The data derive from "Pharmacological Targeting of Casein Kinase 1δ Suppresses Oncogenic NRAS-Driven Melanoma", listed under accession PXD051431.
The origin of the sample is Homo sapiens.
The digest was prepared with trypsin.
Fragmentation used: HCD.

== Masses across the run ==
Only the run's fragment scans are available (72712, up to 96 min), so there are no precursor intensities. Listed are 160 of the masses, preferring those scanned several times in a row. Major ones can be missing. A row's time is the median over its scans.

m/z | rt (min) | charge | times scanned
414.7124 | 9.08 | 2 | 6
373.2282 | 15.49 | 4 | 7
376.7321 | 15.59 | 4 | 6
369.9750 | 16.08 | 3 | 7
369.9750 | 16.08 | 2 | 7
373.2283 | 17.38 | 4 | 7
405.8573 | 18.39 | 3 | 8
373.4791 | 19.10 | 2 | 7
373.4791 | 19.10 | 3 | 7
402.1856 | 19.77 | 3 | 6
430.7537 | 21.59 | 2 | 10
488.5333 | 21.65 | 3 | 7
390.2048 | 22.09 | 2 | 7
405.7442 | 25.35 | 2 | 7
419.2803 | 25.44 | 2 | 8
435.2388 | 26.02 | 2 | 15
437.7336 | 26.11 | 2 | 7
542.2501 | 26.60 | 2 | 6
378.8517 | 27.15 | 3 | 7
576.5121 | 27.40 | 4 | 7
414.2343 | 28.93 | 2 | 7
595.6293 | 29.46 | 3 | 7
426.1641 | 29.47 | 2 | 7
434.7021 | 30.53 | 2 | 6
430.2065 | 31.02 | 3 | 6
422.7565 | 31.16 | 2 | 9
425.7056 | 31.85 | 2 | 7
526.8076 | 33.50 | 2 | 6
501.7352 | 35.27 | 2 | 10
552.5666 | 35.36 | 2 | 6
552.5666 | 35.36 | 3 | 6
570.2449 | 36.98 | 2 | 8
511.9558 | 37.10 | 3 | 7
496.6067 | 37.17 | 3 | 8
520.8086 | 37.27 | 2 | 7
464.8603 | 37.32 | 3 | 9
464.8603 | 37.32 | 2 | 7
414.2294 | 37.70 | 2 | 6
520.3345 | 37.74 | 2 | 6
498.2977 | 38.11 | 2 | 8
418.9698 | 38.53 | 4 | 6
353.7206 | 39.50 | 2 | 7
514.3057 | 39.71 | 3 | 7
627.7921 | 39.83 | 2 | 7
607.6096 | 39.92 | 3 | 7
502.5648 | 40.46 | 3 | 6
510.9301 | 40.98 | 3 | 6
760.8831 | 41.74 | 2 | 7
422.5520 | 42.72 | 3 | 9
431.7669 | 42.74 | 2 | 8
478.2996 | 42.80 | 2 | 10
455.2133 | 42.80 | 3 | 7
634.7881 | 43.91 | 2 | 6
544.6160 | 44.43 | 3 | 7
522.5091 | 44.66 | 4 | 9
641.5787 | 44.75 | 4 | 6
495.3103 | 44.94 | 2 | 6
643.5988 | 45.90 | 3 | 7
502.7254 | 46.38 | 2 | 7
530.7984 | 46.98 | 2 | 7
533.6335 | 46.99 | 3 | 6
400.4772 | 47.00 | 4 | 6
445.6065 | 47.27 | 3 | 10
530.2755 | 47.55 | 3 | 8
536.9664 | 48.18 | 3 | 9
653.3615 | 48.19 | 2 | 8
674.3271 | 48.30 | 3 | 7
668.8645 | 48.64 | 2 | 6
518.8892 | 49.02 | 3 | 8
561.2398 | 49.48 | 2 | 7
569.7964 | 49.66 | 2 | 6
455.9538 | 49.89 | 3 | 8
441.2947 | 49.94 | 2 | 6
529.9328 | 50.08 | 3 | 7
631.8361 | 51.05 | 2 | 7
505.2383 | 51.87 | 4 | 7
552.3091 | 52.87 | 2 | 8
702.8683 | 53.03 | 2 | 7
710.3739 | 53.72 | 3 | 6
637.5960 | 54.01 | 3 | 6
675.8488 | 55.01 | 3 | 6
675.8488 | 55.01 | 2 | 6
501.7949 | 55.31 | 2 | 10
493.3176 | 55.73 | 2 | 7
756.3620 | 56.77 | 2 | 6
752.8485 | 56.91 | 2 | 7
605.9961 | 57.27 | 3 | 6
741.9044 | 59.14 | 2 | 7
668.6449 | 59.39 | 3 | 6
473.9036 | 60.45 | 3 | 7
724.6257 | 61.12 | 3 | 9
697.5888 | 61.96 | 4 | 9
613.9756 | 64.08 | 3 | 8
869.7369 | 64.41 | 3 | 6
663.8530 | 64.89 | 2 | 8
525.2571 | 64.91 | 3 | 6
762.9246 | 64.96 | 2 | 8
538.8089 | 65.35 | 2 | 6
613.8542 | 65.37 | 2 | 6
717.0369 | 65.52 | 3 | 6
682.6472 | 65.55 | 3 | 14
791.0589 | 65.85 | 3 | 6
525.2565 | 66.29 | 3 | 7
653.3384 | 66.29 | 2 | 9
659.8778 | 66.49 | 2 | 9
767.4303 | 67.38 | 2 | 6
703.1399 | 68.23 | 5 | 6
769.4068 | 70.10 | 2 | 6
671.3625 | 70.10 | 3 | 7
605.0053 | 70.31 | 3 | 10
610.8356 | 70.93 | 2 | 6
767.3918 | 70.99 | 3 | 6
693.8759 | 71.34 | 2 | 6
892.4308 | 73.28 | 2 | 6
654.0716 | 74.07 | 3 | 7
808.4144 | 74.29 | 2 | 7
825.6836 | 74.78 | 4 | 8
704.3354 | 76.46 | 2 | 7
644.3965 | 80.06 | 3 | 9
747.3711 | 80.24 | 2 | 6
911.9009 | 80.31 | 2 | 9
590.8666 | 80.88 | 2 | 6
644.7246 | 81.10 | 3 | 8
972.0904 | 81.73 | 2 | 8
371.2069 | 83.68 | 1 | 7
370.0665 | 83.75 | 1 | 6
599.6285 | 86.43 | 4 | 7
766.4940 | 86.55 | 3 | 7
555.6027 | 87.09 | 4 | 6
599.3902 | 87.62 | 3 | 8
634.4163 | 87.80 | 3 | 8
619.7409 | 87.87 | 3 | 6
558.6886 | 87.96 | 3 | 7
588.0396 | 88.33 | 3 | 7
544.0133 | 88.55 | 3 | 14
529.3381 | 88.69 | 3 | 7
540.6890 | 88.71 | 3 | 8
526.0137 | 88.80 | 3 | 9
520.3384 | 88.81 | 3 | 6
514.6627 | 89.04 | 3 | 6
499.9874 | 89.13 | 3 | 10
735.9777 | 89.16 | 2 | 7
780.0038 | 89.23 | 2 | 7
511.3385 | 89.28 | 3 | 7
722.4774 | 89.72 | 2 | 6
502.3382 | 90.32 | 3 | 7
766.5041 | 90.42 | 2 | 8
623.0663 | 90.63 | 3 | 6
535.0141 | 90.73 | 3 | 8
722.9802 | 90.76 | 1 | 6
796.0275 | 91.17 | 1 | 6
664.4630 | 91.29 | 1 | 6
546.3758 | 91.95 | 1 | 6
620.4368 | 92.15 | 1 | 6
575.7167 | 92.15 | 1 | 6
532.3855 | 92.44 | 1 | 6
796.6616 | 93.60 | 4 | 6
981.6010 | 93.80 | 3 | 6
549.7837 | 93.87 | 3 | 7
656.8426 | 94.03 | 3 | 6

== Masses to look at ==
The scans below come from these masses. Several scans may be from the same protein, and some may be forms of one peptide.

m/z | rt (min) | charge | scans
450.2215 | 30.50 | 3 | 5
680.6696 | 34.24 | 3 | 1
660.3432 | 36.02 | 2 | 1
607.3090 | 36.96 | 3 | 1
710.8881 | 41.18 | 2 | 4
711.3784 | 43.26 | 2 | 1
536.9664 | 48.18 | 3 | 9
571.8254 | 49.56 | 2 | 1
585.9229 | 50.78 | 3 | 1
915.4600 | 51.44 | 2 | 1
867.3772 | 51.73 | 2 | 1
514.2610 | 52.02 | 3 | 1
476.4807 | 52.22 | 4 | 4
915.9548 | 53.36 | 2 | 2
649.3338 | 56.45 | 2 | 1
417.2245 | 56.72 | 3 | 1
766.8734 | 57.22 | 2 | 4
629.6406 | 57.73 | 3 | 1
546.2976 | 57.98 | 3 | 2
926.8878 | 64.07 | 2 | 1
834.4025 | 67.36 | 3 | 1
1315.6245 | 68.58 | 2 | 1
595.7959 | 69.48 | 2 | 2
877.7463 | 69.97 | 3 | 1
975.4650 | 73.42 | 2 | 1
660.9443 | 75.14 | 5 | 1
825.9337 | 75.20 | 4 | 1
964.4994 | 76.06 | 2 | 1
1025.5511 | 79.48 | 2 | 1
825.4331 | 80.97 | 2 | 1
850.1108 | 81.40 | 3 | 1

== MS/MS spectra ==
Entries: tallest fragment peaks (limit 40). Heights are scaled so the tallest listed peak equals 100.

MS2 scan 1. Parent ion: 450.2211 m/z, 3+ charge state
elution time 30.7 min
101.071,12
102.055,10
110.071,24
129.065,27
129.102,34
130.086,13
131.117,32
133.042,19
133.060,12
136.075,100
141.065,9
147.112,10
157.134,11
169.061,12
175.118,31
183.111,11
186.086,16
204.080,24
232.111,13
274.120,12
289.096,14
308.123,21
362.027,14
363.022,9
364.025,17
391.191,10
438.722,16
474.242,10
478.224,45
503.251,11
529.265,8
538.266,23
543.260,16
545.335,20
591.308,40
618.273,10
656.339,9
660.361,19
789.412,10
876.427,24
Suggested sequence: LC(+57.02)AGASEDIREK
Probability: 0.99
Lower-ranked matches: nothing close
Identified fragments:
- 147.112: y1
- 545.335: y4
- 660.361: y5
- 789.412: y6
- 876.427: y7
- 438.722: y7(2+)
- 474.242: y8(2+)
- 538.266: y10(2+)
- 618.273: y11(2+)
- 274.120: b2
- 129.102: y1-H2O
- 130.086: y1-NH3
- 529.265: y10-H2O(2+)
- 289.096: int C(+57.02)AG
- 102.055: imm. E
- 133.042: imm. C(cam)

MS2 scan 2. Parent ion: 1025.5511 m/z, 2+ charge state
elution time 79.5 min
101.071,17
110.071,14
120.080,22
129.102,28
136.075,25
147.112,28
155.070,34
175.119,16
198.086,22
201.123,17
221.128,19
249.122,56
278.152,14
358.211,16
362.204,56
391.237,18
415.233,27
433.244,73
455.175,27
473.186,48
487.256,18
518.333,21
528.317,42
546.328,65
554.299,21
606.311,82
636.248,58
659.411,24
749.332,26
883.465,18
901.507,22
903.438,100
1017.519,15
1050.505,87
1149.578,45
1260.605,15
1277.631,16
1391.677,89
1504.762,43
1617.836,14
Suggested sequence: TFLALINQVFPAEEDSKK
Probability: 0.99
Lower-ranked matches: nothing close
Identified fragments:
- 147.112: y1
- 606.311: y5
- 903.438: y8
- 1050.505: y9
- 1149.578: y10
- 1277.631: y11
- 1391.677: y12
- 1504.762: y13
- 1617.836: y14
- 249.122: b2
- 362.204: b3
- 433.244: b4
- 546.328: b5
- 659.411: b6
- 901.507: b8
- 129.102: y1-H2O
- 1260.605: y11-NH3
- 415.233: b4-H2O
- 528.317: b5-H2O
- 221.128: a2
- 518.333: a5
- 101.071: imm. Q
- 120.080: imm. F

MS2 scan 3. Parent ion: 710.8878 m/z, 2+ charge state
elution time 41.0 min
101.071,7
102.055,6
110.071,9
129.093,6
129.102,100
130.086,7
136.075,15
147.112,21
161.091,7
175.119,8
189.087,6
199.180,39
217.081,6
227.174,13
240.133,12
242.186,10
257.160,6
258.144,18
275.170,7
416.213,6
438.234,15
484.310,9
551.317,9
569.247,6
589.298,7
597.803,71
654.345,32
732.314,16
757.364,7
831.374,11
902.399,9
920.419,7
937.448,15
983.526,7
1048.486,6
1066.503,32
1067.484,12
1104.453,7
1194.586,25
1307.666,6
Suggested sequence: ILKEEQELYQK
Probability: 0.99
Lower-ranked matches: nothing close
Identified fragments:
- 147.112: y1
- 275.170: y2
- 438.234: y3
- 551.317: y4
- 937.448: y7
- 1066.503: y8
- 1194.586: y9
- 597.803: y9(2+)
- 1307.666: y10
- 654.345: y10(2+)
- 227.174: b2
- 484.310: b4
- 983.526: b8
- 129.102: y1-H2O
- 130.086: y1-NH3
- 257.160: y2-H2O
- 258.144: y2-NH3
- 920.419: y7-NH3
- 1048.486: y8-H2O
- 589.298: y9-NH3(2+)
- 199.180: a2
- 242.186: int LK
- 101.071: imm. Q
- 102.055: imm. E
- 136.075: imm. Y

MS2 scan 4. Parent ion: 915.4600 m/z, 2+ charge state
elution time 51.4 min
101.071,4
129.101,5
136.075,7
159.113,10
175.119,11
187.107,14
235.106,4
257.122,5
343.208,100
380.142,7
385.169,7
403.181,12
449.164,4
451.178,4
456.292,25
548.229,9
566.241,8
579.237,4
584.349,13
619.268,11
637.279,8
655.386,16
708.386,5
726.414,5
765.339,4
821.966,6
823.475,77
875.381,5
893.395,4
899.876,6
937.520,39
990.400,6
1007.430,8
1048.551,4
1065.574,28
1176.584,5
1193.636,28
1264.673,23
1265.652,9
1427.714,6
Suggested sequence: SVTDYAQQNPAAQIPAR
Probability: 0.99
Lower-ranked matches: nothing close
Identified fragments:
- 175.119: y1
- 343.208: y3
- 456.292: y4
- 584.349: y5
- 655.386: y6
- 823.475: y8
- 937.520: y9
- 1065.574: y10
- 1193.636: y11
- 1264.673: y12
- 187.107: b2
- 403.181: b4
- 566.241: b5
- 637.279: b6
- 765.339: b7
- 893.395: b8
- 1007.430: b9
- 1048.551: y10-NH3
- 385.169: b4-H2O
- 548.229: b5-H2O
- 619.268: b6-H2O
- 875.381: b8-H2O
- 159.113: a2
- 235.106: int YA
- 257.122: int QQ
- 380.142: int TDY
- 451.178: int TDYA
- 101.071: imm. Q
- 136.075: imm. Y

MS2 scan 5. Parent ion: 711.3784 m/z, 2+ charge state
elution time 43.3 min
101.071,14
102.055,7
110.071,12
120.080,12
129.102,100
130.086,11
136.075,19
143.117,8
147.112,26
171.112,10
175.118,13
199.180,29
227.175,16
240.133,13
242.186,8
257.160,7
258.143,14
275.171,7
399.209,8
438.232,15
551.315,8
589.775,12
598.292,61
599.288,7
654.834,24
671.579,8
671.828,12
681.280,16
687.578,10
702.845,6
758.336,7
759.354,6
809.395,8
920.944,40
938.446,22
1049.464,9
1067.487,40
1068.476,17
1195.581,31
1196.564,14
Compared with scan 3, the neutral mass is about 0.98 Da heavier. Shared peaks include that scan's b2, y1, y2, y3 and y4. Moved by the same mass, divided by the ion's charge: that scan's y7 to 938.446, y8 to 1067.487, y9 to 1195.581, y9(2+) to 598.292, y10(2+) to 654.834.
Suggested sequence: ILKEEQ(+0.98)ELYQK
Probability: 0.98
Lower-ranked matches: nothing close
Identified fragments:
- 147.112: y1
- 275.171: y2
- 438.232: y3
- 551.315: y4
- 809.395: y6
- 938.446: y7
- 1067.487: y8
- 1195.581: y9
- 598.292: y9(2+)
- 654.834: y10(2+)
- 227.175: b2
- 129.102: y1-H2O
- 130.086: y1-NH3
- 257.160: y2-H2O
- 258.143: y2-NH3
- 1049.464: y8-H2O
- 589.775: y9-NH3(2+)
- 199.180: a2
- 242.186: int LK
- 101.071: imm. Q
- 102.055: imm. E
- 136.075: imm. Y

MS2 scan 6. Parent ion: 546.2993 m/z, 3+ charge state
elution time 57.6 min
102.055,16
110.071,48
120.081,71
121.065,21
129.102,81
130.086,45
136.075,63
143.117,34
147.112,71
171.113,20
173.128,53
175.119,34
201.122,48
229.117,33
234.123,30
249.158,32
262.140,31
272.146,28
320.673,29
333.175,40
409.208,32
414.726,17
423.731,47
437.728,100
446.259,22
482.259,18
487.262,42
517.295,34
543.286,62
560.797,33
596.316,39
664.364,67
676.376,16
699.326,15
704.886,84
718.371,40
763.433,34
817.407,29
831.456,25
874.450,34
Suggested sequence: (+27.99)-SLGTRPPHVFAIADK
Probability: 0.75
Lower-ranked matches: S(+27.99)LGTRPPHVFAIADK, probability 0.10
Positional isomers that this scan does not fully resolve.
Identified fragments (top candidate):
- 147.112: y1
- 262.140: y2
- 333.175: y3
- 446.259: y4
- 517.295: y5
- 664.364: y6
- 763.433: y7
- 676.376: y12(2+)
- 704.886: y13(2+)
- 229.117: b2
- 543.286: b5
- 272.146: b5(2+)
- 320.673: b6(2+)
- 874.450: b8
- 437.728: b8(2+)
- 487.262: b9(2+)
- 560.797: b10(2+)
- 596.316: b11(2+)
- 129.102: y1-H2O
- 130.086: y1-NH3
- 201.122: a2
- 143.117: int LG-CO
- 171.113: int LG
- 110.071: imm. H
- 120.081: imm. F

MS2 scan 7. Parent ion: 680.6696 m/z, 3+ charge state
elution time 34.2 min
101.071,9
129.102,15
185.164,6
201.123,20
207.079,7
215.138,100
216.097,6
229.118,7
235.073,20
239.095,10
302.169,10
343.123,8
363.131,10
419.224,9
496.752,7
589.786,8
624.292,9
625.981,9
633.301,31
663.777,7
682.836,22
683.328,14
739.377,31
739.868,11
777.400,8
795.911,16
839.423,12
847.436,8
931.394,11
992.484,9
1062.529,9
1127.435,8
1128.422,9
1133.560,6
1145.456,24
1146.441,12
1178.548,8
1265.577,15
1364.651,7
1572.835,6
Suggested sequence: M(+15.99)SQSIIVSGESGAGKTENTK
Probability: 0.90
Lower-ranked matches: nothing close
Identified fragments:
- 777.400: y7
- 992.484: y10
- 496.752: y10(2+)
- 1178.548: y12
- 589.786: y12(2+)
- 1265.577: y13
- 633.301: y13(2+)
- 1364.651: y14
- 682.836: y14(2+)
- 739.377: y15(2+)
- 795.911: y16(2+)
- 839.423: y17(2+)
- 235.073: b2
- 363.131: b3
- 129.102: y1-H2O
- 624.292: y13-H2O(2+)
- 1572.835: y16-H2O
- 207.079: a2
- 201.123: int SI
- 216.097: int SQ
- 101.071: imm. Q

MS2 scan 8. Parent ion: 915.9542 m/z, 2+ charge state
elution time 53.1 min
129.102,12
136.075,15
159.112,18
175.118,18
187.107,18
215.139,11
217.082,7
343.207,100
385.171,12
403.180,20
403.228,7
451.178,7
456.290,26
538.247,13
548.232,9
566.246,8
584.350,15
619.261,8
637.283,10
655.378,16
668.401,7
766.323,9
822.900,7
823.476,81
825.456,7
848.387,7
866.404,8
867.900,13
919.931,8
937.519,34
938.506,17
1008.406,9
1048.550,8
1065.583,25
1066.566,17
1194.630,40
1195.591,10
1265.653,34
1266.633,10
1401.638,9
Compared with scan 4, the neutral mass is about 0.99 Da heavier. The peaks in common include scan 4's y1, y3, y4, y5, y6, y8, y9 and y10. Moved by the same mass: scan 4's b7 to 766.323, y11 to 1194.630, y12 to 1265.653.
Suggested sequence: SVTDYAQ(+0.98)QNPAAQIPAR
Probability: 0.95
Lower-ranked matches: nothing close
Identified fragments:
- 175.118: y1
- 343.207: y3
- 456.290: y4
- 584.350: y5
- 655.378: y6
- 823.476: y8
- 937.519: y9
- 1065.583: y10
- 1194.630: y11
- 1265.653: y12
- 822.900: y15(2+)
- 187.107: b2
- 403.180: b4
- 566.246: b5
- 637.283: b6
- 766.323: b7
- 1048.550: y10-NH3
- 385.171: b4-H2O
- 548.232: b5-H2O
- 619.261: b6-H2O
- 159.112: a2
- 538.247: a5
- 217.082: int TD
- 451.178: int TDYA
- 136.075: imm. Y

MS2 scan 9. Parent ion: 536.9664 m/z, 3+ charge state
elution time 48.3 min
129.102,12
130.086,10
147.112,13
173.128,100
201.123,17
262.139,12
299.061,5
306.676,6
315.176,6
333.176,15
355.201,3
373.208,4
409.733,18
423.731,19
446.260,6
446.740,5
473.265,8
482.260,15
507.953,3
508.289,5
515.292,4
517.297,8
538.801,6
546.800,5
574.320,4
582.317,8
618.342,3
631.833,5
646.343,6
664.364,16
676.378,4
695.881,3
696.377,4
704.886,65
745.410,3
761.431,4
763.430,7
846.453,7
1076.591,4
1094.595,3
Suggested sequence: SLGTRPPHVFAIADK
Probability: 0.99
Lower-ranked matches: nothing close
Identified fragments:
- 147.112: y1
- 262.139: y2
- 333.176: y3
- 446.260: y4
- 517.297: y5
- 664.364: y6
- 763.430: y7
- 1094.595: y10
- 676.378: y12(2+)
- 704.886: y13(2+)
- 761.431: y14(2+)
- 507.953: y14(3+)
- 201.123: b2
- 515.292: b5
- 306.676: b6(2+)
- 355.201: b7(2+)
- 846.453: b8
- 423.731: b8(2+)
- 473.265: b9(2+)
- 546.800: b10(2+)
- 582.317: b11(2+)
- 129.102: y1-H2O
- 130.086: y1-NH3
- 1076.591: y10-H2O
- 538.801: y10-H2O(2+)
- 695.881: y13-H2O(2+)
- 696.377: y13-NH3(2+)
- 173.128: a2
- 315.176: int GTR
- 508.289: y14(3+) iso1

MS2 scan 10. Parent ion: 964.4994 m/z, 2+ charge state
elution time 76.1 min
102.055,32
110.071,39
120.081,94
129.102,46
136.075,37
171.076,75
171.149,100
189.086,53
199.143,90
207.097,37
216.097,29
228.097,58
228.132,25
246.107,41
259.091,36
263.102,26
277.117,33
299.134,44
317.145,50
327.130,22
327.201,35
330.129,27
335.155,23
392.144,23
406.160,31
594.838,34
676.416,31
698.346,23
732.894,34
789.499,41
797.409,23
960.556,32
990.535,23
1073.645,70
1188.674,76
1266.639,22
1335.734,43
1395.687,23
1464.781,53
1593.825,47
Suggested sequence: VVAGVLHLGNIDFEEAGST
Probability: 0.90
Lower-ranked matches: nothing close
Identified fragments:
- 207.097: y2
- 335.155: y4
- 199.143: b2
- 327.201: b4
- 676.416: b7
- 789.499: b8
- 960.556: b10
- 1073.645: b11
- 1188.674: b12
- 594.838: b12(2+)
- 1335.734: b13
- 1464.781: b14
- 732.894: b14(2+)
- 1593.825: b15
- 797.409: b15(2+)
- 102.055: y1-H2O
- 189.086: y2-H2O
- 246.107: y3-H2O
- 317.145: y4-H2O
- 171.149: a2
- 216.097: int AGS
- 228.132: int NI
- 259.091: int EE
- 263.102: int DF
- 277.117: int FE
- 330.129: int EEA
- 392.144: int DFE
- 406.160: int FEE
- 110.071: imm. H
- 120.081: imm. F

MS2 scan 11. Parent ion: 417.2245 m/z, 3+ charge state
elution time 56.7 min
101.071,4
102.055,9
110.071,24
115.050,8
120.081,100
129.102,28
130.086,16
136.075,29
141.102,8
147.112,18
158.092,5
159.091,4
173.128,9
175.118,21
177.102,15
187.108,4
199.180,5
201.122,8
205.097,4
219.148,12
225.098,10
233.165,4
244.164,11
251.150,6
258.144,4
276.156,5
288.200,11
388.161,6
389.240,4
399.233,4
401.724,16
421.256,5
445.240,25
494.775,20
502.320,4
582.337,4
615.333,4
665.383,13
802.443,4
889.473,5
Suggested sequence: GGFVSHYLLEK
Probability: 0.99
Lower-ranked matches: nothing close
Identified fragments:
- 147.112: y1
- 276.156: y2
- 389.240: y3
- 502.320: y4
- 665.383: y5
- 802.443: y6
- 401.724: y6(2+)
- 889.473: y7
- 445.240: y7(2+)
- 494.775: y8(2+)
- 115.050: b2
- 129.102: y1-H2O
- 130.086: y1-NH3
- 258.144: y2-H2O
- 177.102: int GF-CO
- 187.108: int VS
- 205.097: int GF
- 225.098: int SH
- 388.161: int SHY
- 102.055: imm. E
- 110.071: imm. H
- 120.081: imm. F
- 136.075: imm. Y

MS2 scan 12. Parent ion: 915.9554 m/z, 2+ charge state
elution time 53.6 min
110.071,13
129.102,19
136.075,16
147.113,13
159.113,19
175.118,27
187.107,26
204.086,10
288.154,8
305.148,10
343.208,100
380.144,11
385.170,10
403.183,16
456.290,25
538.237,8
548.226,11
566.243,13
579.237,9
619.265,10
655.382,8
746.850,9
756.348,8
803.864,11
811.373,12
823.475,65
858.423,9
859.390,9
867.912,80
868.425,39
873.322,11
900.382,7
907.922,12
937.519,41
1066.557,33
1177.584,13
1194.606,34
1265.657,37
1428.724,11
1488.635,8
Same precursor as scan 8. A modification may sit on another residue here, which would move the fragments between the two sites. Shared peaks include that scan's y1, y3, y4, y6, y8, y9, y11 and y12.
Suggested sequence: SVTDYAQQ(+0.98)NPAAQIPAR
Probability: 0.98
Lower-ranked matches: nothing close
Identified fragments:
- 175.118: y1
- 343.208: y3
- 456.290: y4
- 655.382: y6
- 823.475: y8
- 937.519: y9
- 1066.557: y10
- 1194.606: y11
- 1265.657: y12
- 1428.724: y13
- 187.107: b2
- 288.154: b3
- 403.183: b4
- 566.243: b5
- 1177.584: y11-NH3
- 385.170: b4-H2O
- 548.226: b5-H2O
- 619.265: b6-H2O
- 159.113: a2
- 380.144: int TDY
- 136.075: imm. Y

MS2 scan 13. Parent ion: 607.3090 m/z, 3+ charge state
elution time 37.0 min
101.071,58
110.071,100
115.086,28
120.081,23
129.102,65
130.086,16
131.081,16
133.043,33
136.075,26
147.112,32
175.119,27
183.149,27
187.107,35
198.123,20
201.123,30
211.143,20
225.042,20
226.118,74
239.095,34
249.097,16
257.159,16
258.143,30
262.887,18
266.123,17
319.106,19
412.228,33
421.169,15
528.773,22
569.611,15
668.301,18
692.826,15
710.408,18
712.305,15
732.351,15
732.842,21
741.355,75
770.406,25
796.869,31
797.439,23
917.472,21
Suggested sequence: LPQPSDQHFTSAVHQK
Probability: 0.90
Lower-ranked matches: nothing close
Identified fragments:
- 147.112: y1
- 412.228: y3
- 770.406: y7
- 917.472: y8
- 692.826: y12(2+)
- 741.355: y13(2+)
- 569.611: y15(3+)
- 211.143: b2
- 129.102: y1-H2O
- 130.086: y1-NH3
- 257.159: y2-H2O
- 258.143: y2-NH3
- 732.351: y13-H2O(2+)
- 732.842: y13-NH3(2+)
- 796.869: y14-NH3(2+)
- 183.149: a2
- 198.123: int PQ-CO
- 226.118: int PQ
- 266.123: int QH
- 712.305: int PSDQHF
- 101.071: imm. Q
- 110.071: imm. H
- 120.081: imm. F

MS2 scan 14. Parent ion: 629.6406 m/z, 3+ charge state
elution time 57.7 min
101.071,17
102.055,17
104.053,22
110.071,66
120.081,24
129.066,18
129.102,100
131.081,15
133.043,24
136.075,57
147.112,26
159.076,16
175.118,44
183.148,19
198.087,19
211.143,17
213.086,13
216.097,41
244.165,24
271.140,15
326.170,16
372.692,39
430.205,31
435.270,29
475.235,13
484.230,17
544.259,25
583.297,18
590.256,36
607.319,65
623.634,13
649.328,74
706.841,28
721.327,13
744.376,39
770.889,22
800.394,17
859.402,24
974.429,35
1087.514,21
Suggested sequence: AGSMKDPLLDDHGDFIR
Probability: 0.99
Lower-ranked matches: nothing close
Identified fragments:
- 175.118: y1
- 435.270: y3
- 607.319: y5
- 744.376: y6
- 372.692: y6(2+)
- 859.402: y7
- 430.205: y7(2+)
- 974.429: y8
- 1087.514: y9
- 544.259: y9(2+)
- 649.328: y11(2+)
- 706.841: y12(2+)
- 770.889: y13(2+)
- 129.066: b2
- 216.097: b3
- 475.235: b5
- 590.256: b6
- 800.394: b8
- 198.087: b3-H2O
- 101.071: a2
- 623.634: parent-H2O(3+)
- 183.148: int PL-CO
- 211.143: int PL
- 213.086: int DP
- 326.170: int DPL
- 104.053: imm. M
- 110.071: imm. H
- 120.081: imm. F

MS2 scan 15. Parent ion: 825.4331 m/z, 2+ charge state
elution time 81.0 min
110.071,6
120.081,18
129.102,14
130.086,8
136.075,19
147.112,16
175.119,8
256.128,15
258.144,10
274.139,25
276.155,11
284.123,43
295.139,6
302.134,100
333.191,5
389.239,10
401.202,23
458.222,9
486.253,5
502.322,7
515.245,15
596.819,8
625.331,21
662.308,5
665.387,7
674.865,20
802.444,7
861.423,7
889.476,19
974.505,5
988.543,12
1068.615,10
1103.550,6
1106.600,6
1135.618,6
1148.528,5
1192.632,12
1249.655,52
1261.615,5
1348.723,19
Compared with scan 11, the neutral mass is about 400.20 Da heavier. The peaks in common include scan 11's y1, y2, y3, y4, y5, y6 and y7. Moved by the same mass: scan 11's b2 to 515.245 (b6 here).
Suggested sequence: (+27.99)-SSVVGGFVSHYLLEK
Probability: 0.90
Lower-ranked matches: nothing close
Identified fragments:
- 147.112: y1
- 276.155: y2
- 389.239: y3
- 502.322: y4
- 665.387: y5
- 802.444: y6
- 889.476: y7
- 988.543: y8
- 1135.618: y9
- 1192.632: y10
- 596.819: y10(2+)
- 1249.655: y11
- 625.331: y11(2+)
- 1348.723: y12
- 674.865: y12(2+)
- 302.134: b3
- 401.202: b4
- 458.222: b5
- 515.245: b6
- 662.308: b7
- 1148.528: b11
- 1261.615: b12
- 129.102: y1-H2O
- 130.086: y1-NH3
- 258.144: y2-H2O
- 284.123: b3-H2O
- 274.139: a3
- 110.071: imm. H
- 120.081: imm. F
- 136.075: imm. Y

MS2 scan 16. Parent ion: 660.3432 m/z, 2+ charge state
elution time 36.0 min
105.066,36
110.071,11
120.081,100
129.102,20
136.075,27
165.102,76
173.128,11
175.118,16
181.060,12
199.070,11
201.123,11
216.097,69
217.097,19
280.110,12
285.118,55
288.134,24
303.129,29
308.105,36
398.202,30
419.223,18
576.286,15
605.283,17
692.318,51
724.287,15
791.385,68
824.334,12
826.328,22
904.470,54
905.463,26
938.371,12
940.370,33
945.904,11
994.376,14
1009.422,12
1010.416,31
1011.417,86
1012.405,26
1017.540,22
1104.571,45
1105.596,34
Suggested sequence: SQSIIVSGESGAGK
Probability: 0.99
Lower-ranked matches: nothing close
Identified fragments:
- 419.223: y5
- 605.283: y7
- 692.318: y8
- 791.385: y9
- 904.470: y10
- 216.097: b2
- 303.129: b3
- 129.102: y1-H2O
- 199.070: b2-NH3
- 285.118: b3-H2O
- 398.202: b4-H2O

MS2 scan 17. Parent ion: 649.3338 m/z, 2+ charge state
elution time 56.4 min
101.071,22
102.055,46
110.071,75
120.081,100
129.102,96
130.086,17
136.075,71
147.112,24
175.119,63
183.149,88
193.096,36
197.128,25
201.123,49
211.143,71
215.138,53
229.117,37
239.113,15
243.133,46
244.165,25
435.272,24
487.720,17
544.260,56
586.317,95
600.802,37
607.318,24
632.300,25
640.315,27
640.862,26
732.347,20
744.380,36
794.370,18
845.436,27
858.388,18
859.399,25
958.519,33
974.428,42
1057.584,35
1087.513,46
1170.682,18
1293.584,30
Against scan 14, this peptide measures about 589.25 Da lighter. The peaks in common include scan 14's y1, y3, y5, y6, y7, y8, y9 and y9(2+). Shifted by that mass: that scan's b8 to 211.143 (b2 here).
Suggested sequence: PLLDDHGDFIR
Probability: 0.99
Lower-ranked matches: nothing close
Identified fragments:
- 175.119: y1
- 435.272: y3
- 607.318: y5
- 744.380: y6
- 859.399: y7
- 974.428: y8
- 487.720: y8(2+)
- 1087.513: y9
- 544.260: y9(2+)
- 600.802: y10(2+)
- 211.143: b2
- 183.149: a2
- 201.123: int LD-CO
- 229.117: int LD
- 110.071: imm. H
- 120.081: imm. F

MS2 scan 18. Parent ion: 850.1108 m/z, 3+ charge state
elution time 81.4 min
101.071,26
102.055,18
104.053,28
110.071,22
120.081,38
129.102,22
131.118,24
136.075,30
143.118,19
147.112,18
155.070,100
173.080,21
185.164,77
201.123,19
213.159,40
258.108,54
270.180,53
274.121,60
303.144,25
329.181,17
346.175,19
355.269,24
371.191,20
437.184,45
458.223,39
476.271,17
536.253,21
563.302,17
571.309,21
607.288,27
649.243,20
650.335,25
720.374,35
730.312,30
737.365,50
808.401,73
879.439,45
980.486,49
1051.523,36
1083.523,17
Suggested sequence: LVGILDILDEENRLPQPSDQHF
Probability: 0.60
Lower-ranked matches: nothing close
Identified fragments:
- 303.144: y2
- 730.312: y6
- 1083.523: y18(2+)
- 213.159: b2
- 270.180: b3
- 185.164: a2
- 101.071: imm. Q
- 102.055: imm. E
- 110.071: imm. H
- 120.081: imm. F

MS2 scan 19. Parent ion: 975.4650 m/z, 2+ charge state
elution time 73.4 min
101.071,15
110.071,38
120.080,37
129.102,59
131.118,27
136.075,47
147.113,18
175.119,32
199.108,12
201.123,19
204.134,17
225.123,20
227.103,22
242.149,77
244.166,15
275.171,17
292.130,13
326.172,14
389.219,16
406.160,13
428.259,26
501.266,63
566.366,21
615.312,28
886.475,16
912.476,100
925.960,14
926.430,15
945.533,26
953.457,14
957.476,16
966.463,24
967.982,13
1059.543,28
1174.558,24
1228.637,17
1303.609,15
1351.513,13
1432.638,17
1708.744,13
Suggested sequence: LQFEEEDFPSLNPEAGK
Probability: 0.99
Lower-ranked matches: nothing close
Identified fragments:
- 147.113: y1
- 204.134: y2
- 275.171: y3
- 501.266: y5
- 615.312: y6
- 912.476: y9
- 1059.543: y10
- 1174.558: y11
- 1303.609: y12
- 1432.638: y13
- 1708.744: y15
- 242.149: b2
- 389.219: b3
- 129.102: y1-H2O
- 225.123: b2-NH3
- 966.463: parent-H2O(2+)
- 199.108: int PE-CO
- 201.123: int SL
- 227.103: int PE
- 406.160: int FEE
- 101.071: imm. Q
- 120.080: imm. F

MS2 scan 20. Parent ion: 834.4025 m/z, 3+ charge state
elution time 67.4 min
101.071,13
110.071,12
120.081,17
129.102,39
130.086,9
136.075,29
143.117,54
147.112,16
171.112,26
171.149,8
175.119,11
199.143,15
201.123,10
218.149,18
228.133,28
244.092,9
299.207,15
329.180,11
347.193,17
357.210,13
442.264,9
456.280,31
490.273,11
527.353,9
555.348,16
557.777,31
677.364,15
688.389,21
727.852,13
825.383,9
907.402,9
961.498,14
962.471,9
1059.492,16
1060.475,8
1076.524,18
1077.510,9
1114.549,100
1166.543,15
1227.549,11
Suggested sequence: GLGVNEVHYVDNQDC(+57.02)IDLIEAK
Probability: 0.90
Lower-ranked matches: nothing close
Identified fragments:
- 147.112: y1
- 218.149: y2
- 347.193: y3
- 688.389: y6
- 961.498: y8
- 1076.524: y9
- 171.112: b2
- 228.133: b3
- 907.402: b16(2+)
- 129.102: y1-H2O
- 130.086: y1-NH3
- 201.123: y2-NH3
- 329.180: y3-H2O
- 442.264: y4-H2O
- 555.348: y5-H2O
- 1059.492: y9-NH3
- 1166.543: b11-NH3
- 143.117: a2
- 244.092: int NE
- 101.071: imm. Q
- 110.071: imm. H
- 136.075: imm. Y

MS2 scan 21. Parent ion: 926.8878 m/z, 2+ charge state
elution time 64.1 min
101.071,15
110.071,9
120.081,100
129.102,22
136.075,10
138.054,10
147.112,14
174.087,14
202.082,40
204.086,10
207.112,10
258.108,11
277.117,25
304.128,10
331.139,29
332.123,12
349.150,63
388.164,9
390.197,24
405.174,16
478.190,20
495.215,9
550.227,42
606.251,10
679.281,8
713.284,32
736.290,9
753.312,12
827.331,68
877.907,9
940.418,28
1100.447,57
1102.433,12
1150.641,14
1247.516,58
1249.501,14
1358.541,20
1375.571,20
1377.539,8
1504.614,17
Suggested sequence: NSFEQFC(+57.02)INYC(+57.02)NEK
Probability: 0.99
Lower-ranked matches: nothing close
Identified fragments:
- 147.112: y1
- 390.197: y3
- 550.227: y4
- 713.284: y5
- 827.331: y6
- 940.418: y7
- 1100.447: y8
- 1247.516: y9
- 1375.571: y10
- 1504.614: y11
- 202.082: b2
- 349.150: b3
- 478.190: b4
- 606.251: b5
- 753.312: b6
- 129.102: y1-H2O
- 1358.541: y10-NH3
- 679.281: y10-H2O(2+)
- 331.139: b3-H2O
- 332.123: b3-NH3
- 736.290: b6-NH3
- 174.087: a2
- 258.108: int EQ
- 277.117: int FE
- 388.164: int C(+57.02)IN
- 405.174: int FEQ
- 101.071: imm. Q
- 120.081: imm. F
- 136.075: imm. Y

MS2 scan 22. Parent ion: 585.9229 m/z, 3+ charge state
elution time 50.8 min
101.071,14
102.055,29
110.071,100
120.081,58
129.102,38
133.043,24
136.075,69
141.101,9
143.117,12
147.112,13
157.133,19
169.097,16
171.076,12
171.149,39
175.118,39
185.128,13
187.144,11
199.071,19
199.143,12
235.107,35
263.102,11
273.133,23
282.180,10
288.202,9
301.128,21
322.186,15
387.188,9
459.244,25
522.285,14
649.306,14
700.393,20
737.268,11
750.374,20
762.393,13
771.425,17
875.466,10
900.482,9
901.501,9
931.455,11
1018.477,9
Suggested sequence: HYFC(+57.02)ESC(+57.02)ALQHFR picked at isotope +1
Probability: 0.90
Lower-ranked matches: nothing close
Identified fragments:
- 175.118: y1
- 322.186: y2
- 459.244: y3
- 700.393: y5
- 771.425: y6
- 931.455: y7
- 1018.477: y8
- 301.128: b2
- 737.268: b5
- 273.133: a2
- 157.133: int AL-CO
- 185.128: int AL
- 101.071: imm. Q
- 102.055: imm. E
- 110.071: imm. H
- 120.081: imm. F
- 133.043: imm. C(cam)
- 136.075: imm. Y

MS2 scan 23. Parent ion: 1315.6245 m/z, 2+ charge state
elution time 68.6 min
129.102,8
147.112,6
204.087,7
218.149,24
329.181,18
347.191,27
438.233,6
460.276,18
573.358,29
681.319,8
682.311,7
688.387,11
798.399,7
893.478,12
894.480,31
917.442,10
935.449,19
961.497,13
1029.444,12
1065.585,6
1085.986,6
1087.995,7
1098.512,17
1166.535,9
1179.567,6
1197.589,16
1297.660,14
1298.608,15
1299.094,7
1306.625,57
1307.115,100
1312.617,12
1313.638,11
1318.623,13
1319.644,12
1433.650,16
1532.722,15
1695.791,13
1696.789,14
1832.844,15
Relative to scan 20, this peptide measures about 129.05 Da heavier. Recurring here: scan 20's y1, y2, y3, y6 and y8.
Suggested sequence: EGLGVNEVHYVDNQDC(+57.02)IDLIEAK
Probability: 0.99
Lower-ranked matches: nothing close
Identified fragments:
- 147.112: y1
- 218.149: y2
- 347.191: y3
- 460.276: y4
- 573.358: y5
- 688.387: y6
- 961.497: y8
- 1318.623: y11
- 1433.650: y12
- 1532.722: y13
- 1695.791: y14
- 1832.844: y15
- 1087.995: y18(2+)
- 798.399: b8
- 935.449: b9
- 1098.512: b10
- 1197.589: b11
- 1312.617: b12
- 1029.444: b18(2+)
- 1085.986: b19(2+)
- 129.102: y1-H2O
- 329.181: y3-H2O
- 438.233: b5-H2O
- 681.319: b7-H2O
- 682.311: b7-NH3
- 917.442: b9-H2O
- 1179.567: b11-H2O
- 1306.625: parent-H2O(2+)
- 1307.115: parent-NH3(2+)
- 1696.789: y14 iso1

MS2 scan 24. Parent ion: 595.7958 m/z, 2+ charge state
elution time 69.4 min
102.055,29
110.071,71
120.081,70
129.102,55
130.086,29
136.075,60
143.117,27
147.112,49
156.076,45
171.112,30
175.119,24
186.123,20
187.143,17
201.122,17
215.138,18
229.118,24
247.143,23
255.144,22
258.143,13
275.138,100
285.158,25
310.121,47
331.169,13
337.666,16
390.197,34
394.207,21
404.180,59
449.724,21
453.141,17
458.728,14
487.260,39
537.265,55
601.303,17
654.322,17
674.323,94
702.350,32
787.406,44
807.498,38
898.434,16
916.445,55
Suggested sequence: (+27.99)-FVEIHFNEK
Probability: 0.85
Lower-ranked matches: nothing close
Identified fragments:
- 147.112: y1
- 390.197: y3
- 537.265: y4
- 674.323: y5
- 337.666: y5(2+)
- 787.406: y6
- 394.207: y6(2+)
- 916.445: y7
- 458.728: y7(2+)
- 275.138: b2
- 404.180: b3
- 654.322: b5
- 129.102: y1-H2O
- 130.086: y1-NH3
- 258.143: y2-H2O
- 898.434: y7-H2O
- 449.724: y7-H2O(2+)
- 247.143: a2
- 201.122: int VE-CO
- 229.118: int VE
- 102.055: imm. E
- 110.071: imm. H
- 120.081: imm. F

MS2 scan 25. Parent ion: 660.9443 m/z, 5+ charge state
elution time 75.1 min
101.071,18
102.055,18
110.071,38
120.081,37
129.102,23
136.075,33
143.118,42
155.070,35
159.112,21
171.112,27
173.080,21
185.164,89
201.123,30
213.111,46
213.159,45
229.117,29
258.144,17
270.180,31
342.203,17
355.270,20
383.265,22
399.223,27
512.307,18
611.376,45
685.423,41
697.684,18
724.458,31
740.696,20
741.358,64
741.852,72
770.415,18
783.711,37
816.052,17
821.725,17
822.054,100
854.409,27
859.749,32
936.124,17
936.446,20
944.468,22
Suggested sequence: LVGILDILDEENRLPQPSDQ(+0.98)HFTSAVHQK
Probability: 0.40
Lower-ranked matches: LVGILDILDEENRLPQ(+0.98)PSDQHFTSAVHQK, probability 0.30; LVGILDILDEENRLPQPSDQHFTSAVHQK picked at isotope +1, probability 0.10
Identified fragments (top candidate):
- 770.415: y7
- 741.852: y13(2+)
- 854.409: y15(2+)
- 697.684: y18(3+)
- 740.696: y19(3+)
- 783.711: y20(3+)
- 822.054: y21(3+)
- 859.749: y22(3+)
- 213.159: b2
- 270.180: b3
- 383.265: b4
- 611.376: b6
- 724.458: b7
- 129.102: y1-H2O
- 258.144: y2-NH3
- 185.164: a2
- 355.270: a4
- 143.118: int GI-CO
- 171.112: int GI
- 201.123: int LD-CO
- 229.117: int LD
- 342.203: int ILD
- 399.223: int GILD
- 101.071: imm. Q
- 102.055: imm. E
- 110.071: imm. H
- 120.081: imm. F

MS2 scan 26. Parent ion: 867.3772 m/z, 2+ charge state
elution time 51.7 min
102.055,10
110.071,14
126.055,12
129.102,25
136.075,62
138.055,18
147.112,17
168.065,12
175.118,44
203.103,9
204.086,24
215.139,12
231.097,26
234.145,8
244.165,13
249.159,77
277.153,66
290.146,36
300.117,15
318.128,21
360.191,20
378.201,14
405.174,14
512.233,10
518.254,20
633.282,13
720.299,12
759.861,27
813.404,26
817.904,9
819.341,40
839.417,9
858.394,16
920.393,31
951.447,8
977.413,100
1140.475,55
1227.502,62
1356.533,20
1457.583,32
Suggested sequence: YLTESYGTGQ(+0.98)DIDDR
Probability: 0.98
Lower-ranked matches: nothing close
Identified fragments:
- 175.118: y1
- 290.146: y2
- 405.174: y3
- 518.254: y4
- 633.282: y5
- 819.341: y7
- 920.393: y8
- 977.413: y9
- 1140.475: y10
- 1227.502: y11
- 1356.533: y12
- 1457.583: y13
- 277.153: b2
- 378.201: b3
- 720.299: y13-H2O(2+)
- 360.191: b3-H2O
- 249.159: a2
- 203.103: int TE-CO
- 215.139: int LT
- 231.097: int TE
- 300.117: int TES-H2O
- 318.128: int TES
- 102.055: imm. E
- 136.075: imm. Y

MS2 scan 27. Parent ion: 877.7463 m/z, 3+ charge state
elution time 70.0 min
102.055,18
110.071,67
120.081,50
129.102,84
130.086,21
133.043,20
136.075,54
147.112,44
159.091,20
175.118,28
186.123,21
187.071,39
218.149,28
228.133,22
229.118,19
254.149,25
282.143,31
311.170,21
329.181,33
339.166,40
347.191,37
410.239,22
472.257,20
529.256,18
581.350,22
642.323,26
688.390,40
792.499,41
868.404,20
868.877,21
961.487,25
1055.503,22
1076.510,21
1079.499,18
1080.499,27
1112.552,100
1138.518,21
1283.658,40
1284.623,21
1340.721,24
Suggested sequence: EGLGVNEVHYVDN(+0.98)QDC(+57.02)IDLIEAK
Probability: 0.35
Lower-ranked matches: EGLGVNEVHYVDNQ(+0.98)DC(+57.02)IDLIEAK, probability 0.35; EGLGVN(+0.98)EVHYVDNQDC(+57.02)IDLIEAK, probability 0.10
Positional isomers that this scan does not fully resolve.
Identified fragments (top candidate):
- 147.112: y1
- 218.149: y2
- 347.191: y3
- 688.390: y6
- 187.071: b2
- 129.102: y1-H2O
- 130.086: y1-NH3
- 329.181: y3-H2O
- 282.143: b3-H2O
- 339.166: b4-H2O
- 1080.499: b10-H2O
- 102.055: a1
- 228.133: int GLG
- 229.118: int EV
- 110.071: imm. H
- 133.043: imm. C(cam)
- 136.075: imm. Y

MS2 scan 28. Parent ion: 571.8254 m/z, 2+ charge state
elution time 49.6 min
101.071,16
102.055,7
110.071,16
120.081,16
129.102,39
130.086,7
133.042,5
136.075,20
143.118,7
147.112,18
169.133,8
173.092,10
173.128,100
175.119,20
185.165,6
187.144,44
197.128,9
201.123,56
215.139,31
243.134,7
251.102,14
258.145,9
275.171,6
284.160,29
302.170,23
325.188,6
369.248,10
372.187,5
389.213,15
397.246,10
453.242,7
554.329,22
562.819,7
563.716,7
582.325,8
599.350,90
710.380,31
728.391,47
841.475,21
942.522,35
Suggested sequence: SLTIEPLNQK
Probability: 0.99
Lower-ranked matches: nothing close
Identified fragments:
- 147.112: y1
- 275.171: y2
- 389.213: y3
- 599.350: y5
- 728.391: y6
- 841.475: y7
- 942.522: y8
- 201.123: b2
- 302.170: b3
- 129.102: y1-H2O
- 130.086: y1-NH3
- 258.145: y2-NH3
- 372.187: y3-NH3
- 582.325: y5-NH3
- 710.380: y6-H2O
- 284.160: b3-H2O
- 397.246: b4-H2O
- 173.128: a2
- 562.819: parent-H2O(2+)
- 187.144: int LT-CO
- 197.128: int LT-H2O
- 215.139: int LT
- 243.134: int IE
- 325.188: int PLN
- 453.242: int PLNQ
- 101.071: imm. Q
- 102.055: imm. E

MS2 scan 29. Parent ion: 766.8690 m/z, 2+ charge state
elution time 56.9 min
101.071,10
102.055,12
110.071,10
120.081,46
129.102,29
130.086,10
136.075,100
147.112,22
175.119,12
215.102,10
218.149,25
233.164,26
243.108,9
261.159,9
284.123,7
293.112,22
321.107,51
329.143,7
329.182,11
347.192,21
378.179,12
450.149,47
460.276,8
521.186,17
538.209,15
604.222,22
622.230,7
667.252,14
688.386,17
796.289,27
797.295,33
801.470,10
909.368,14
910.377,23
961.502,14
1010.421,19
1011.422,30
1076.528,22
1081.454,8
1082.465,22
Against scan 20, the neutral mass is about 968.46 Da lighter. Recurring here: scan 20's y1, y2, y3, y6, y8 and y9.
Suggested sequence: VDNQDC(+57.02)IDLIEAK
Probability: 0.99
Lower-ranked matches: nothing close
Identified fragments:
- 147.112: y1
- 218.149: y2
- 347.192: y3
- 460.276: y4
- 688.386: y6
- 801.470: y7
- 961.502: y8
- 1076.528: y9
- 215.102: b2
- 329.143: b3
- 129.102: y1-H2O
- 130.086: y1-NH3
- 329.182: y3-H2O
- 101.071: imm. Q
- 102.055: imm. E

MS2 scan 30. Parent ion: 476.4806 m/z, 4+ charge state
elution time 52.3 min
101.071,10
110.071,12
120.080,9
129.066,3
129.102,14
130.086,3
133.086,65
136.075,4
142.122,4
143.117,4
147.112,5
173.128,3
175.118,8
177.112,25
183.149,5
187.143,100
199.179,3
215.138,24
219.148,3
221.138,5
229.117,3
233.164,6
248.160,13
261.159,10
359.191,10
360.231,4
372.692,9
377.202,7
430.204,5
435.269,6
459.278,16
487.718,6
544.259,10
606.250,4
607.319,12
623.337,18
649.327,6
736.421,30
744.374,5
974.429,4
Against scan 14, this peptide measures about 15.99 Da heavier. Recurring here: scan 14's y3, y5, y6, y6(2+), y7(2+), y8, y9(2+) and y11(2+). Moved by the same mass: that scan's b6 to 606.250.
Suggested sequence: AGSM(+15.99)KDPLLDDHGDFIR
Probability: 0.99
Lower-ranked matches: nothing close
Identified fragments:
- 175.118: y1
- 435.269: y3
- 607.319: y5
- 744.374: y6
- 372.692: y6(2+)
- 430.204: y7(2+)
- 974.429: y8
- 487.718: y8(2+)
- 544.259: y9(2+)
- 649.327: y11(2+)
- 129.066: b2
- 606.250: b6
- 101.071: a2
- 110.071: imm. H
- 120.080: imm. F

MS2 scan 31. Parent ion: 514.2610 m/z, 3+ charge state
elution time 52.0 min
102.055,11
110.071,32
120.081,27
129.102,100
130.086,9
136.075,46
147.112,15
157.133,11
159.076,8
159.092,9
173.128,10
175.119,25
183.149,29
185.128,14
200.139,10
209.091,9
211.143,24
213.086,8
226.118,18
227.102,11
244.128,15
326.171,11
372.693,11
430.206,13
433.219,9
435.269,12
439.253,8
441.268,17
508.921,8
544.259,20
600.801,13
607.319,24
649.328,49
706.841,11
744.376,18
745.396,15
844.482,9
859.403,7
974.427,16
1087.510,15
Against scan 17, this peptide measures about 243.11 Da heavier. The peaks in common include scan 17's y3, y5, y6, y7, y8, y9, y9(2+) and y10(2+).
Suggested sequence: KDPLLDDHGDFIR
Probability: 0.99
Lower-ranked matches: nothing close
Identified fragments:
- 175.119: y1
- 435.269: y3
- 607.319: y5
- 744.376: y6
- 372.693: y6(2+)
- 859.403: y7
- 430.206: y7(2+)
- 974.427: y8
- 1087.510: y9
- 544.259: y9(2+)
- 600.801: y10(2+)
- 649.328: y11(2+)
- 433.219: y11(3+)
- 706.841: y12(2+)
- 244.128: b2
- 226.118: b2-H2O
- 227.102: b2-NH3
- 183.149: int PL-CO
- 211.143: int PL
- 213.086: int DP
- 326.171: int DPL
- 439.253: int DPLL
- 110.071: imm. H
- 120.081: imm. F

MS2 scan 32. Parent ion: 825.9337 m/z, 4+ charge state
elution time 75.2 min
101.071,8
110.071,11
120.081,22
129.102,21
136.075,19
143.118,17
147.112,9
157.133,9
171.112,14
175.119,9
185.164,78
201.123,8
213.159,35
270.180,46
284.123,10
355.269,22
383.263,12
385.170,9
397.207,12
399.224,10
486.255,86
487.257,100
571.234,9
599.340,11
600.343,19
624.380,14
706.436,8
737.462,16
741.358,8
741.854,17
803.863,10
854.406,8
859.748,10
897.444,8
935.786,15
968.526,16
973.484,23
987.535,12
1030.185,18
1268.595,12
Suggested sequence: LVGILDILDEENRLPQPSDQHFTSAVHQK picked at isotope +1
Probability: 0.45
Lower-ranked matches: LVGILDILDEENRLPQPSDQHFTSAVHQ(+0.98)K, probability 0.05; LVGILDILDEENRLPQPSDQ(+0.98)HFTSAVHQK, probability 0.05
Identified fragments (top candidate):
- 147.112: y1
- 741.358: y13(2+)
- 213.159: b2
- 270.180: b3
- 383.263: b4
- 129.102: y1-H2O
- 185.164: a2
- 355.269: a4
- 399.224: int GILD
- 101.071: imm. Q
- 110.071: imm. H
- 120.081: imm. F
- 741.854: y13(2+) iso1

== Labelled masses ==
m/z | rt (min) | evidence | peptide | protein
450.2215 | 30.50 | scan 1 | LC(+57.02)AGASEDIREK | MYO6
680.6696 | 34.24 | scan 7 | M(+15.99)SQSIIVSGESGAGKTENTK | MYO6
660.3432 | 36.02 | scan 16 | SQSIIVSGESGAGK | MYO6
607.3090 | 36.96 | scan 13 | LPQPSDQHFTSAVHQK | MYO6
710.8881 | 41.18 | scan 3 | ILKEEQELYQK | MYO6
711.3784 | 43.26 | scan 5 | ILKEEQ(+0.98)ELYQK | MYO6
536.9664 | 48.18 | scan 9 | SLGTRPPHVFAIADK | MYO6
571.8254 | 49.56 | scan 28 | SLTIEPLNQK | MYO6
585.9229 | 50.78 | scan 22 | HYFC(+57.02)ESC(+57.02)ALQHFR picked at isotope +1 | RNF113A
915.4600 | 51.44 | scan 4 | SVTDYAQQNPAAQIPAR | a variant or close relative of MYO6
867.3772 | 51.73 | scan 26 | YLTESYGTGQ(+0.98)DIDDR | MYO6
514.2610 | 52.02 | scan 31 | KDPLLDDHGDFIR | MYO6
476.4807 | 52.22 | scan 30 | AGSM(+15.99)KDPLLDDHGDFIR | MYO6
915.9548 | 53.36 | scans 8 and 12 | SVTDYAQQ(+0.98)NPAAQIPAR | a variant or close relative of MYO6
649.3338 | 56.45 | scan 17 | PLLDDHGDFIR | MYO6
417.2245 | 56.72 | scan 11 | GGFVSHYLLEK | MYO6
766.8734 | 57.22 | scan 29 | VDNQDC(+57.02)IDLIEAK | MYO6
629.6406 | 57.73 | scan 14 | AGSMKDPLLDDHGDFIR | MYO6
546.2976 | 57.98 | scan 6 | (+27.99)-SLGTRPPHVFAIADK (site uncertain) | MYO6
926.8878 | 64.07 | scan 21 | NSFEQFC(+57.02)INYC(+57.02)NEK | MYO6 (or a close relative)
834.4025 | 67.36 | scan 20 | GLGVNEVHYVDNQDC(+57.02)IDLIEAK | MYO6
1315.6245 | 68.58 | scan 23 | EGLGVNEVHYVDNQDC(+57.02)IDLIEAK | MYO6
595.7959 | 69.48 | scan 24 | (+27.99)-FVEIHFNEK | MYO6
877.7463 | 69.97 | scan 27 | EGLGVNEVHYVDN(+0.98)QDC(+57.02)IDLIEAK (only a guess) | MYO6, if the peptide is right
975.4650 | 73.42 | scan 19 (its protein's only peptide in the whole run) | LQFEEEDFPSLNPEAGK | GPBP1L1 (rests on one peptide)
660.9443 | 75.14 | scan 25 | LVGILDILDEENRLPQPSDQ(+0.98)HFTSAVHQK (only a guess) | MYO6, if the peptide is right
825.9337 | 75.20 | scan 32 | LVGILDILDEENRLPQPSDQHFTSAVHQK picked at isotope +1 (only a guess) | MYO6, if the peptide is right
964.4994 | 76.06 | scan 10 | VVAGVLHLGNIDFEEAGST | MYO6
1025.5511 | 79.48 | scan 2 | TFLALINQVFPAEEDSKK | MYO6
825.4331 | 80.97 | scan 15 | (+27.99)-SSVVGGFVSHYLLEK | MYO6
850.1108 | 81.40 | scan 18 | LVGILDILDEENRLPQPSDQHF (uncertain) | MYO6, if the peptide is right

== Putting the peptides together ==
- Scans 1, 2, 3, 4, 5, 6, 7, 8, 9, 10, 11, 12, 13, 14, 15, 16, 17, 20, 21, 23, 24, 26, 28, 29, 30 and 31: 21 peptides of Unconventional myosin-VI (MYO6, Q9UM54) or of its close relatives. Scans 18, 25, 27 and 32 may belong here too.